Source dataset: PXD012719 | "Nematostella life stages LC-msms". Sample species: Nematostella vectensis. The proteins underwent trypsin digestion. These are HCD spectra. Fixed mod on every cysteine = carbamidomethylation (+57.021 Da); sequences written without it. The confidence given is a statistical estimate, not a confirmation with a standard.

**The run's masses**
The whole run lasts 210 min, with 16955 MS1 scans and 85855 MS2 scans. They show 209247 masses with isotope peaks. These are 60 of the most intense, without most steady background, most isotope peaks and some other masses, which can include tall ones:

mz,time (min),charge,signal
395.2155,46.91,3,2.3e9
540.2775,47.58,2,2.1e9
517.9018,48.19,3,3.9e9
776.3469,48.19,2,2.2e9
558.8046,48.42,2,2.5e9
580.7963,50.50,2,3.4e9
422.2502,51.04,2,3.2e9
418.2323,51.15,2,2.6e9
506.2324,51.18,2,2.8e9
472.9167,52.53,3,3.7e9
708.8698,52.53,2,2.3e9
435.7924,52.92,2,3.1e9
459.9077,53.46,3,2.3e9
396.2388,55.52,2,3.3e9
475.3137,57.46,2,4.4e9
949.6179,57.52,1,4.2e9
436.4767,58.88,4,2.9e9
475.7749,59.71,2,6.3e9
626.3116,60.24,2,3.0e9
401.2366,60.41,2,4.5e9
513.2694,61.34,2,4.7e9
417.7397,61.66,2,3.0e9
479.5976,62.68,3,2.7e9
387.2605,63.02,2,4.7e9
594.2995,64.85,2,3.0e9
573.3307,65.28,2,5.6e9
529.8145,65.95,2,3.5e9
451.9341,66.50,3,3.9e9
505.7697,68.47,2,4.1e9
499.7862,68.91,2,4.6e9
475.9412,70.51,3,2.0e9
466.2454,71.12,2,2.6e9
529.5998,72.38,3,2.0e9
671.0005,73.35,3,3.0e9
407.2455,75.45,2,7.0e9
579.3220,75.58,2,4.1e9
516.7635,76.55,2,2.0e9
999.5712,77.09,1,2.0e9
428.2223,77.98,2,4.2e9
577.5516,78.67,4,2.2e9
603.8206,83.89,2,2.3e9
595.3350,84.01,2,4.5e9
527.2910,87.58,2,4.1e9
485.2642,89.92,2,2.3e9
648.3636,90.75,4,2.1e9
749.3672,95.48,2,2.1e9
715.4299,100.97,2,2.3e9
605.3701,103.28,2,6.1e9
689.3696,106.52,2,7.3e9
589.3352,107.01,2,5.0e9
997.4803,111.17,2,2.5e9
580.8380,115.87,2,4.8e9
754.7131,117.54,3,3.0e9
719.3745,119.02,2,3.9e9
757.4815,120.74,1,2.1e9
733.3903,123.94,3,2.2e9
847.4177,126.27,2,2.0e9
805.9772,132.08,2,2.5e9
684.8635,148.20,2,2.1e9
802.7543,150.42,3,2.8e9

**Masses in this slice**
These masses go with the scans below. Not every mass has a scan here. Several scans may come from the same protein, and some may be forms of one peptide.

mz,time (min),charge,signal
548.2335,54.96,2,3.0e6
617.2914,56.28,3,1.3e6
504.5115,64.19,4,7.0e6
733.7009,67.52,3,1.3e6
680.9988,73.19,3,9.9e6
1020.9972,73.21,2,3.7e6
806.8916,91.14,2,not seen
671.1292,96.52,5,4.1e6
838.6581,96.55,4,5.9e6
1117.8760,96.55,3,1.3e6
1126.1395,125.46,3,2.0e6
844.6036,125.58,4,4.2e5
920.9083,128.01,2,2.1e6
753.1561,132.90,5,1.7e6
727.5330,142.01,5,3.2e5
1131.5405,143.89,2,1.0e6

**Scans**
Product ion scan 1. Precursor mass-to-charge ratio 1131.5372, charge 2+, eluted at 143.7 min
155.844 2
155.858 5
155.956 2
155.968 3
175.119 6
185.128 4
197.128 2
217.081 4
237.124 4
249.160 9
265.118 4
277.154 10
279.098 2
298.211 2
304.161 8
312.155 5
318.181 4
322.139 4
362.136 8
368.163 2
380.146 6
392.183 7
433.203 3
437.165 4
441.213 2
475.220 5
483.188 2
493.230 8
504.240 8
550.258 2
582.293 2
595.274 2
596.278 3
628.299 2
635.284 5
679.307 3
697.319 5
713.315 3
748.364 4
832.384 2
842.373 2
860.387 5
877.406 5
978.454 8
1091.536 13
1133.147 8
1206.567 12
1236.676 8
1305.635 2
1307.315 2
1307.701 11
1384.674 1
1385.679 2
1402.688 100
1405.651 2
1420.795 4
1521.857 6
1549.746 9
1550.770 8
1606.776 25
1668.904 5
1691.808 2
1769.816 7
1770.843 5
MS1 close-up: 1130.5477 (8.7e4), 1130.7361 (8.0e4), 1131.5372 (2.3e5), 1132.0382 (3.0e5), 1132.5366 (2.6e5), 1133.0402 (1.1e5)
Suggested sequence: LYDTYGFPVDLTELMAEER, 99%
Source protein: Alanine--tRNA ligase (NEMVEDRAFT_v1g189992, A7SHU9)
Peak identities: 175.119: y1+, 197.128: internal PV, 217.081: internal DT, 237.124: internal TY-CO, 249.160: a2+, 265.118: internal TY, 277.154: b2+, 279.098: internal YD, 304.161: y2+, 312.155: internal PVD, 322.139: internal TYG, 362.136: internal YDT-H2O, 368.163: internal YGF, 380.146: internal YDT, 392.183: b3+, 433.203: y3+, 437.165: internal DTYG, 475.220: b4-H2O+, 493.230: b4+, 504.240: y4+, 595.274: y10-NH3++, 635.284: y5+, 713.315: b6+, 748.364: y6+, 832.384: a7+, 842.373: b7-H2O+, 860.387: b7+, 877.406: y7+, 978.454: y8+, 1091.536: y9+, 1206.567: y10+, 1305.635: y11+, 1384.674: y12-H2O+, 1385.679: b12+, 1402.688: y12+, 1549.746: y13+, 1606.776: y14+, 1769.816: y15+

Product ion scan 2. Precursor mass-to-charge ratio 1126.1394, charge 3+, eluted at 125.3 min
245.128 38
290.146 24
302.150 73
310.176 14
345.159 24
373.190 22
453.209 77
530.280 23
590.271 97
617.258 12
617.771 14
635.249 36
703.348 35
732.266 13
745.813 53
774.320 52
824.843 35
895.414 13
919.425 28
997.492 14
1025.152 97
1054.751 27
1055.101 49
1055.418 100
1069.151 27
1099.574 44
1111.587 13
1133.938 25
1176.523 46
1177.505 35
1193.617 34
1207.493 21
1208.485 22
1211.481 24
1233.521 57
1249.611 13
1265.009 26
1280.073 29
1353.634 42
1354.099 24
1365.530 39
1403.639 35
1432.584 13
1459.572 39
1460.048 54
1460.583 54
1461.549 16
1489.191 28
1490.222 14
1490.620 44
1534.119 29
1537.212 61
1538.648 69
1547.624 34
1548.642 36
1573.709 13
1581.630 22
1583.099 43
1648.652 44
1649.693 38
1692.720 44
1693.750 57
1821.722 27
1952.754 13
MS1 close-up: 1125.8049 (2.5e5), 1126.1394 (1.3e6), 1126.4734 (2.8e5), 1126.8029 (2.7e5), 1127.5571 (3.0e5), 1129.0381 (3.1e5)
Suggested sequence: VLPFGMSDNFWEMGDTGPCGPCSEIHYDR as its M+2 isotope, 98%
Source protein: Alanine--tRNA ligase (NEMVEDRAFT_v1g189992, A7SHU9)
Peak identities: 290.146: y2+, 302.150: internal PFG, 453.209: y3+, 590.271: y4+, 617.258: y10++, 635.249: internal PFGMSD, 703.348: y5+, 745.813: y12++, 774.320: y13++, 824.843: y14++, 919.425: y7+, 1054.751: y27+++, 1133.938: y19++, 1176.523: y9+, 1207.493: y20++, 1233.521: y10+, 1365.530: y23++, 1459.572: y25++, 1490.620: y12+, 1534.119: b27-H2O++, 1547.624: y13+, 1581.630: y27++, 1648.652: y14+

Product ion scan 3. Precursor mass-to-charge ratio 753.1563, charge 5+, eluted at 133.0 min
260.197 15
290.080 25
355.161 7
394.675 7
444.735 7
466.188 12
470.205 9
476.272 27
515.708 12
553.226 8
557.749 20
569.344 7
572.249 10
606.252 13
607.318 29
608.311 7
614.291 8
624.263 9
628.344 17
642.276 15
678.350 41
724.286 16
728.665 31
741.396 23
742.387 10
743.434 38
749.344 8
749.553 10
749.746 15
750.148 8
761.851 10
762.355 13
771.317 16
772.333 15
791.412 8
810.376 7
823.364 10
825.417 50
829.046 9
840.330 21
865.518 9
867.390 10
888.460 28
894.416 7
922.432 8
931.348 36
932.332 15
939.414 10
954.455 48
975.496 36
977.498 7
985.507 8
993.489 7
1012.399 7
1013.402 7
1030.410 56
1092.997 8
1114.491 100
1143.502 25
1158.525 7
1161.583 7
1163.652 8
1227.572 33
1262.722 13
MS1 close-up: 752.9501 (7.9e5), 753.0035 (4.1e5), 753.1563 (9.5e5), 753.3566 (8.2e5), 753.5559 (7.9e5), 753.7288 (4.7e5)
Suggested sequence: HNDLEDVGKDVYHHTFFEMLGNWSFGDFFKK as its M+2 isotope, 85%; other, 15%
Source protein: Alanine--tRNA ligase (NEMVEDRAFT_v1g189992, A7SHU9)
Peak identities: 444.735: y7++, 569.344: y4+, 724.286: b6+, 728.665: b18+++, 741.396: y6+, 749.344: precursor-NH3^5, 761.851: b13++, 762.355: b13++ 13C, 823.364: b7+, 829.046: b21+++, 888.460: y7+, 975.496: y8+, 1161.583: y9+

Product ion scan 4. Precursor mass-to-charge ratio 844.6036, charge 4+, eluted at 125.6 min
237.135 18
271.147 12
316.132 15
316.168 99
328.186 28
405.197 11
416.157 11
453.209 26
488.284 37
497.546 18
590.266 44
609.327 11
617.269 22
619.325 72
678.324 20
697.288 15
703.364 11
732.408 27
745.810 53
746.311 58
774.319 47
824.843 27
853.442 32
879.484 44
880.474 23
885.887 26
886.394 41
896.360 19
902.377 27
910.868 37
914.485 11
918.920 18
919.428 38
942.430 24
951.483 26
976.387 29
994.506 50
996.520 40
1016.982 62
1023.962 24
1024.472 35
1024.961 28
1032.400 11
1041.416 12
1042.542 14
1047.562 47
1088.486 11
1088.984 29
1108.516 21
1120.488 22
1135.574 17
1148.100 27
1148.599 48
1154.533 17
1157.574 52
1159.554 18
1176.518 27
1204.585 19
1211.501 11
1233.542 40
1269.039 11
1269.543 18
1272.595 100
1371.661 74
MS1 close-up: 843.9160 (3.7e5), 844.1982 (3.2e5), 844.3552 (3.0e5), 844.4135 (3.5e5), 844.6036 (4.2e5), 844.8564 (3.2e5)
Suggested sequence: VLPFGMSDNFWEMGDTGPCGPCSEIHYDR as its M+1 isotope, 85%; VLPFGMSDN[+0.9840]FWEMGDTGPCGPCSEIHYDR, 5%
Either deamidation, or the instrument picked a heavier isotope.
Source protein: Alanine--tRNA ligase (NEMVEDRAFT_v1g189992, A7SHU9)
Peak identities, taking the likeliest candidate: 416.157: internal HYD, 453.209: y3+, 497.546: y12+++, 590.266: y4+, 617.269: y10++, 697.288: y11++, 703.364: y5+, 745.810: y12++, 746.311: y12++ 13C, 774.319: y13++, 824.843: y14++, 910.868: y16++, 919.428: y7+, 976.387: y17++, 1032.400: y18-NH3++, 1108.516: b10+, 1176.518: y9+, 1233.542: y10+

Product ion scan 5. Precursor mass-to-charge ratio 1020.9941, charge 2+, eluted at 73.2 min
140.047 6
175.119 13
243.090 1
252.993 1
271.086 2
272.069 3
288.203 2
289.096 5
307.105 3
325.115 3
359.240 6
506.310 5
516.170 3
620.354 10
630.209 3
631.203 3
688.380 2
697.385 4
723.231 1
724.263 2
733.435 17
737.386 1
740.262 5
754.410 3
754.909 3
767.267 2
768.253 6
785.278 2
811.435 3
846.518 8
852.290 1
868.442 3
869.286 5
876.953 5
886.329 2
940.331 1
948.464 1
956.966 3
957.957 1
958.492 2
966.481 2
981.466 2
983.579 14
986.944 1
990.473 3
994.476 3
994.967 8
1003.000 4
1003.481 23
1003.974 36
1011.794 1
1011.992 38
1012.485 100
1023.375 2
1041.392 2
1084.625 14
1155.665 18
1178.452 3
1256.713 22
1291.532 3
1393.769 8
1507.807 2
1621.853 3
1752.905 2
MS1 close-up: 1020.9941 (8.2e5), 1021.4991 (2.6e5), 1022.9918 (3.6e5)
Suggested sequence: QCMNNHTATHILNFALR, 99%
Source protein: Alanine--tRNA ligase (NEMVEDRAFT_v1g189992, A7SHU9)
Peak identities: 175.119: y1+, 271.086: b2-H2O+, 272.069: b2-NH3+, 288.203: y2+, 289.096: b2+, 359.240: y3+, 506.310: y4+, 516.170: b4-H2O+, 620.354: y5+, 630.209: b5-H2O+, 688.380: y12-H2O++, 697.385: y12++, 733.435: y6+, 754.410: y13++, 754.909: y13++ 13C, 767.267: b6-H2O+, 768.253: b6-NH3+, 785.278: b6+, 811.435: y14++, 846.518: y7+, 868.442: y15-NH3++, 876.953: y15++, 886.329: b7+, 940.331: b8-NH3+, 956.966: y16++, 983.579: y8+, 1011.992: precursor-H2O++, 1012.485: precursor-NH3++, 1041.392: b9-NH3+, 1084.625: y9+, 1155.665: y10+, 1178.452: b10-NH3+, 1256.713: y11+, 1291.532: b11-NH3+, 1393.769: y12+, 1507.807: y13+, 1621.853: y14+, 1752.905: y15+

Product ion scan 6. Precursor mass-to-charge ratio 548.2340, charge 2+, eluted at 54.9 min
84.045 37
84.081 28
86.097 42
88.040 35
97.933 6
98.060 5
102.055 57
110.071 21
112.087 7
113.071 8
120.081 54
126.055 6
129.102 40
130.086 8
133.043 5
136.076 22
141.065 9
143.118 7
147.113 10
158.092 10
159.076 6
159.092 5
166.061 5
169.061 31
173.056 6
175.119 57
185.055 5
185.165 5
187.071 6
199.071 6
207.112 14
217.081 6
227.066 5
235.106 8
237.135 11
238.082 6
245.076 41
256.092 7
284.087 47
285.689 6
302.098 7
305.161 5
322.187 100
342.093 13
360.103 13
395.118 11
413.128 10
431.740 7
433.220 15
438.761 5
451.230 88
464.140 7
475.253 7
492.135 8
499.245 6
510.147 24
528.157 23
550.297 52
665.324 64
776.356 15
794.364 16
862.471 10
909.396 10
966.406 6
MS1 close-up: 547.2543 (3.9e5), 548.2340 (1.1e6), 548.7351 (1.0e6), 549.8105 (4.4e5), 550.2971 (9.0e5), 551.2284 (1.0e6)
Suggested sequence: EGDEDVEFR, 99%
Source protein: Alanine--tRNA ligase (NEMVEDRAFT_v1g189992, A7SHU9)
Peak identities: 84.045: immonium E-H2O, 88.040: immonium D, 102.055: a1+, 112.087: immonium R-NH3, 120.081: immonium F, 158.092: y1-NH3+, 159.076: a2+, 169.061: b2-H2O+, 173.056: internal GD, 175.119: y1+, 187.071: b2+, 217.081: internal DE-CO, 227.066: internal DE-H2O, 245.076: internal DE, 284.087: b3-H2O+, 302.098: b3+, 305.161: y2-NH3+, 322.187: y2+, 342.093: internal DED-H2O, 360.103: internal DED, 413.128: b4-H2O+, 433.220: y3-H2O+, 451.230: y3+, 528.157: b5-H2O+, 550.297: y4+, 665.324: y5+, 776.356: y6-H2O+, 794.364: y6+, 909.396: y7+, 966.406: y8+

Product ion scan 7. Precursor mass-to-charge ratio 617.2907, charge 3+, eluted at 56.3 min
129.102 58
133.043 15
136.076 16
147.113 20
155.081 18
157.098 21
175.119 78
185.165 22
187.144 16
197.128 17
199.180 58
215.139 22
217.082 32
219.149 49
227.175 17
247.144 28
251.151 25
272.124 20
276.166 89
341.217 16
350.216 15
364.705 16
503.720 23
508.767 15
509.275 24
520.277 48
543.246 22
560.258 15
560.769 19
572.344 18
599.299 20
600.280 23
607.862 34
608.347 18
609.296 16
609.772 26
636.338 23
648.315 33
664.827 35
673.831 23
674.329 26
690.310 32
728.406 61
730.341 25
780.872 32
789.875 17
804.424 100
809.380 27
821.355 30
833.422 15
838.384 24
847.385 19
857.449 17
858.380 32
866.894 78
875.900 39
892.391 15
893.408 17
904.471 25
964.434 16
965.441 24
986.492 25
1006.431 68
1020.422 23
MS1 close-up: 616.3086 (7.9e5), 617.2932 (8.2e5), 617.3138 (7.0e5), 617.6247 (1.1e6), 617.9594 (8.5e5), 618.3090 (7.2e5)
Suggested sequence: VGDTMNCLIDEDRRR, 90%
Source protein: Alanine--tRNA ligase (NEMVEDRAFT_v1g189992, A7SHU9)
Peak identities: 129.102: a2+, 133.043: immonium C(cam), 157.098: b2+, 175.119: y1+, 272.124: b3+, 664.827: y10-H2O++, 673.831: y10++, 674.329: y10++ 13C, 730.341: y11-H2O++, 780.872: y12-H2O++, 789.875: y12++, 838.384: b14++, 847.385: y13++, 866.894: y14-H2O++, 875.900: y14++

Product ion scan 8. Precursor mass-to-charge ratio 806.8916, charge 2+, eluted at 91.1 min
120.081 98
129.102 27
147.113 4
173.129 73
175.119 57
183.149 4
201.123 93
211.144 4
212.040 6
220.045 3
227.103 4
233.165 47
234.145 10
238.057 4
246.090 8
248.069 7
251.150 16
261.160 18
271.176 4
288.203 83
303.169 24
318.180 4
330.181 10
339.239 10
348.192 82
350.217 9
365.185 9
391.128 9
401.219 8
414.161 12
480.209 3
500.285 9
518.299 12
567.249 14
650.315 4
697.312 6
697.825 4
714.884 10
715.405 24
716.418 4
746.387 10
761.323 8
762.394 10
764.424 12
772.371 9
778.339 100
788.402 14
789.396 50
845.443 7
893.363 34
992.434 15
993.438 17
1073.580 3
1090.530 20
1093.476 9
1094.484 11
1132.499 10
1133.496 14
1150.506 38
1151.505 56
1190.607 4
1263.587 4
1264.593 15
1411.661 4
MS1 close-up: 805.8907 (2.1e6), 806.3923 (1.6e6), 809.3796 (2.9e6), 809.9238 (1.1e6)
Suggested sequence: SIFLGTVDPNSDMSK as its M+2 isotope, 99%
Source protein: Alanine--tRNA ligase (NEMVEDRAFT_v1g189992, A7SHU9)
Peak identities: 120.081: immonium F, 129.102: y1-H2O+, 147.113: y1+, 173.129: a2+, 201.123: b2+, 233.165: internal IF-CO, 234.145: y2+, 261.160: internal IF, 318.180: internal FLG, 330.181: b3-H2O+, 348.192: b3+, 365.185: y3+, 414.161: internal DPNS, 480.209: y4+, 500.285: b5-H2O+, 518.299: b5+, 567.249: y5+, 697.312: y13-NH3++, 778.339: y7+, 893.363: y8+, 992.434: y9+, 993.438: y9+ 13C, 1093.476: y10+, 1094.484: y10+ 13C, 1132.499: y11-H2O+, 1133.496: y11-H2O+ 13C, 1150.506: y11+, 1151.505: y11+ 13C, 1263.587: y12+, 1264.593: y12+ 13C

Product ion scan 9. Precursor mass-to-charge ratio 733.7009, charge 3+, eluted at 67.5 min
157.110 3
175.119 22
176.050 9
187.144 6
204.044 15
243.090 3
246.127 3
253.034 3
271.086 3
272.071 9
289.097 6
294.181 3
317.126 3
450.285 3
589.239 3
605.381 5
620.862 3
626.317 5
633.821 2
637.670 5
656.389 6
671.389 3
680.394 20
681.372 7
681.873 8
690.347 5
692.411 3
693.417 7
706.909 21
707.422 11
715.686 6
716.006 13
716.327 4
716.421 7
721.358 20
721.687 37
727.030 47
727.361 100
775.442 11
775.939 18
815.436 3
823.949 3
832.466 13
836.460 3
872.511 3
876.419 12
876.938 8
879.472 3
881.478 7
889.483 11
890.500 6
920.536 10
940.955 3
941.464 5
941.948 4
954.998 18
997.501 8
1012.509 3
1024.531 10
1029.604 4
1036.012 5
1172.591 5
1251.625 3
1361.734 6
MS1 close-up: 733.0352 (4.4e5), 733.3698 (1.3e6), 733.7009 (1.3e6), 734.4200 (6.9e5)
Suggested sequence: QCMNNHTATHILNFALRR as its M+2 isotope, 90%
Source protein: Alanine--tRNA ligase (NEMVEDRAFT_v1g189992, A7SHU9)
Peak identities: 157.110: y1-H2O+, 175.119: y1+, 271.086: b2-H2O+, 272.071: b2-NH3+, 289.097: b2+, 589.239: b10-H2O++, 620.862: y10++, 656.389: y11++, 690.347: y17+++, 706.909: y12++, 727.030: precursor-H2O+++, 727.361: precursor-NH3+++, 775.442: y13++, 775.939: y13++ 13C, 823.949: y14-NH3++, 832.466: y14++, 872.511: y7-NH3+, 889.483: y15++, 954.998: y16++

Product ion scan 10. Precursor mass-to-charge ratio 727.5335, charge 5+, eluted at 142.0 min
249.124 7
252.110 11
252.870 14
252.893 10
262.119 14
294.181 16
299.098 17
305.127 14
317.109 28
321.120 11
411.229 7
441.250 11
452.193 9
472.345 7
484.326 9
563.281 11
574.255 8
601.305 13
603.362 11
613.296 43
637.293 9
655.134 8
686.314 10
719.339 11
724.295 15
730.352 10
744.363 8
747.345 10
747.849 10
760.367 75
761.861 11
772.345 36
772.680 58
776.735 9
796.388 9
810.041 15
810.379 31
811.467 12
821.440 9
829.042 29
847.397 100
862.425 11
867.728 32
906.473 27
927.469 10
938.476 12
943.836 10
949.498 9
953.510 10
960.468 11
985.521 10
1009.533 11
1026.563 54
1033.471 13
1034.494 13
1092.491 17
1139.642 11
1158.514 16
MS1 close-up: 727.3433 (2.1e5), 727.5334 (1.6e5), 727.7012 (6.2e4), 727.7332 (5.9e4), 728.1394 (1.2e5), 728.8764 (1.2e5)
Suggested sequence: HNDLEDVGKDVYHHTFFEMLGNWSFGDFFK as its M+2 isotope, 85%; HNDLEDVGKDVYHHTFFEMLGN[+0.9840]WSFGDFFK as its M+1 isotope, 5%
Either deamidation, or the instrument picked a heavier isotope.
Source protein: Alanine--tRNA ligase (NEMVEDRAFT_v1g189992, A7SHU9)
Peak identities, taking the likeliest candidate: 252.110: b2+, 294.181: y2+, 441.250: y3+, 574.255: y9++, 613.296: y5+, 724.295: b6+, 760.367: y6+, 761.861: b13++, 772.345: b19+++, 772.680: b19+++ 13C, 810.041: b20+++, 810.379: b20+++ 13C, 829.042: b21+++, 847.397: y7+, 1033.471: y8+, 1092.491: b18++

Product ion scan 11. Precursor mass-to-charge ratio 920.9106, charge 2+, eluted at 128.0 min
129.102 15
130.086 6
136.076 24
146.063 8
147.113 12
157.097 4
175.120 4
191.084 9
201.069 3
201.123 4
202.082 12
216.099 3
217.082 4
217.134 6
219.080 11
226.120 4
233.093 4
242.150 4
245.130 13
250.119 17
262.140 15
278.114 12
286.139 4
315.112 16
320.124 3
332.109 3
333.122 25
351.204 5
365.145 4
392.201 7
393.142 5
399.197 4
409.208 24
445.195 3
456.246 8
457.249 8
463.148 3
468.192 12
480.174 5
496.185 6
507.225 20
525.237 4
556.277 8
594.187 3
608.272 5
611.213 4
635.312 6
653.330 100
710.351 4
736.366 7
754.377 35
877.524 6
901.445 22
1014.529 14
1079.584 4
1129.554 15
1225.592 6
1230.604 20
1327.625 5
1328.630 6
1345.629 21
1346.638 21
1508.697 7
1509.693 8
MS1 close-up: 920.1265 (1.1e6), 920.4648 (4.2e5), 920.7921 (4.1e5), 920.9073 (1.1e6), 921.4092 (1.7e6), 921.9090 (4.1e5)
Suggested sequence: MSNYDTDLFTPFFDK, 99%
Source protein: Alanine--tRNA ligase (NEMVEDRAFT_v1g189992, A7SHU9)
Peak identities: 129.102: y1-H2O+, 130.086: y1-NH3+, 136.076: immonium Y, 147.113: y1+, 191.084: a2+, 201.069: b2-H2O+, 202.082: internal SN, 217.082: internal DT, 217.134: internal PF-CO, 219.080: b2+, 245.130: internal PF, 250.119: internal NY-CO, 262.140: y2+, 278.114: internal NY, 315.112: b3-H2O+, 332.109: internal DTD, 333.122: b3+, 365.145: internal SNY, 393.142: internal NYD, 409.208: y3+, 445.195: internal DTDL, 468.192: a4+, 480.174: internal SNYD, 496.185: b4+, 507.225: internal PFFD, 556.277: y4+, 594.187: b5-NH3+, 611.213: b5+, 635.312: y5-H2O+, 653.330: y5+, 736.366: y6-H2O+, 754.377: y6+, 901.445: y7+, 1014.529: y8+, 1129.554: y9+, 1230.604: y10+, 1327.625: y11-H2O+, 1328.630: y11-H2O+ 13C, 1345.629: y11+, 1346.638: y11+ 13C, 1508.697: y12+, 1509.693: y12+ 13C

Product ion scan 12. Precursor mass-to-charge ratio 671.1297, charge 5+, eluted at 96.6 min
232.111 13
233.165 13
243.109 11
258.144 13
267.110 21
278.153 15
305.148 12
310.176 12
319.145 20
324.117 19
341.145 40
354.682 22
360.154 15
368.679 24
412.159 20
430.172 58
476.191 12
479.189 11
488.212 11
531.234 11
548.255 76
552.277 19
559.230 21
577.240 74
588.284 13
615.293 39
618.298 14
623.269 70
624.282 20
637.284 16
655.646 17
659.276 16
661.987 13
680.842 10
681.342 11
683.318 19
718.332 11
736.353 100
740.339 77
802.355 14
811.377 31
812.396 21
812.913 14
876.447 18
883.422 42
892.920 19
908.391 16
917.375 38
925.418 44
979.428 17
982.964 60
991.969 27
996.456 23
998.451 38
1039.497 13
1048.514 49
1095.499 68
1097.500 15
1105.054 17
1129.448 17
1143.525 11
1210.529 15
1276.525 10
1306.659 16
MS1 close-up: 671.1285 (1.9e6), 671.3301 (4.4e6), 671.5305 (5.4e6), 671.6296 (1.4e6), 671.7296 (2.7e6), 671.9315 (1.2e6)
Suggested sequence: HNHTFVPSSSVIPHEDPTLLFANAGMNQYK, 90%
Source protein: Alanine--tRNA ligase (NEMVEDRAFT_v1g189992, A7SHU9)
Peak identities: 243.109: internal NAG, 310.176: y2+, 319.145: b5++, 368.679: b6++, 479.189: internal PHED, 552.277: y4+, 588.284: b11-H2O++, 637.284: b5+, 683.318: y5+, 736.353: b6+, 740.339: y6+, 811.377: y7+, 892.920: b16++, 908.391: y8-NH3+, 925.418: y8+, 979.428: y9-NH3+, 982.964: b18-H2O++, 991.969: b18++, 996.456: y9+, 1048.514: b19++, 1105.054: b20++, 1143.525: y10+, 1306.659: b12+

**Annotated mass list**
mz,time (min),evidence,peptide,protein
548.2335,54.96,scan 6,EGDEDVEFR,Alanine--tRNA ligase (A7SHU9)
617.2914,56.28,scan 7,VGDTMNCLIDEDRRR,Alanine--tRNA ligase (A7SHU9)
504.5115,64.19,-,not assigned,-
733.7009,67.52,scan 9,QCMNNHTATHILNFALRR as its M+2 isotope,Alanine--tRNA ligase (A7SHU9)
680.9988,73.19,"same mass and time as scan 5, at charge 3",QCMNNHTATHILNFALR,Alanine--tRNA ligase (A7SHU9)
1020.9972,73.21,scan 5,QCMNNHTATHILNFALR,Alanine--tRNA ligase (A7SHU9)
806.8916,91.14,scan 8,SIFLGTVDPNSDMSK as its M+2 isotope,Alanine--tRNA ligase (A7SHU9)
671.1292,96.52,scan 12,HNHTFVPSSSVIPHEDPTLLFANAGMNQYK,Alanine--tRNA ligase (A7SHU9)
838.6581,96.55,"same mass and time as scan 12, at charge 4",HNHTFVPSSSVIPHEDPTLLFANAGMNQYK,Alanine--tRNA ligase (A7SHU9)
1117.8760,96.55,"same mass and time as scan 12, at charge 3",HNHTFVPSSSVIPHEDPTLLFANAGMNQYK,Alanine--tRNA ligase (A7SHU9)
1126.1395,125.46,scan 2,VLPFGMSDNFWEMGDTGPCGPCSEIHYDR as its M+2 isotope,Alanine--tRNA ligase (A7SHU9)
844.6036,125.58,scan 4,VLPFGMSDNFWEMGDTGPCGPCSEIHYDR as its M+1 isotope,Alanine--tRNA ligase (A7SHU9)
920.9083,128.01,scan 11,MSNYDTDLFTPFFDK,Alanine--tRNA ligase (A7SHU9)
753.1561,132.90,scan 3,HNDLEDVGKDVYHHTFFEMLGNWSFGDFFKK as its M+2 isotope,Alanine--tRNA ligase (A7SHU9)
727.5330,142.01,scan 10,HNDLEDVGKDVYHHTFFEMLGNWSFGDFFK as its M+2 isotope,Alanine--tRNA ligase (A7SHU9)
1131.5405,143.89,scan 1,LYDTYGFPVDLTELMAEER,Alanine--tRNA ligase (A7SHU9)

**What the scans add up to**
- Scans 1, 2, 3, 4, 5, 6, 7, 8, 9, 10, 11 and 12: 11 peptides of Alanine--tRNA ligase (NEMVEDRAFT_v1g189992, A7SHU9). These scans cover residues 22-66, 83-113, 165-193, 254-268, 412-430, 550-558 and 581-613 of its 961 residues.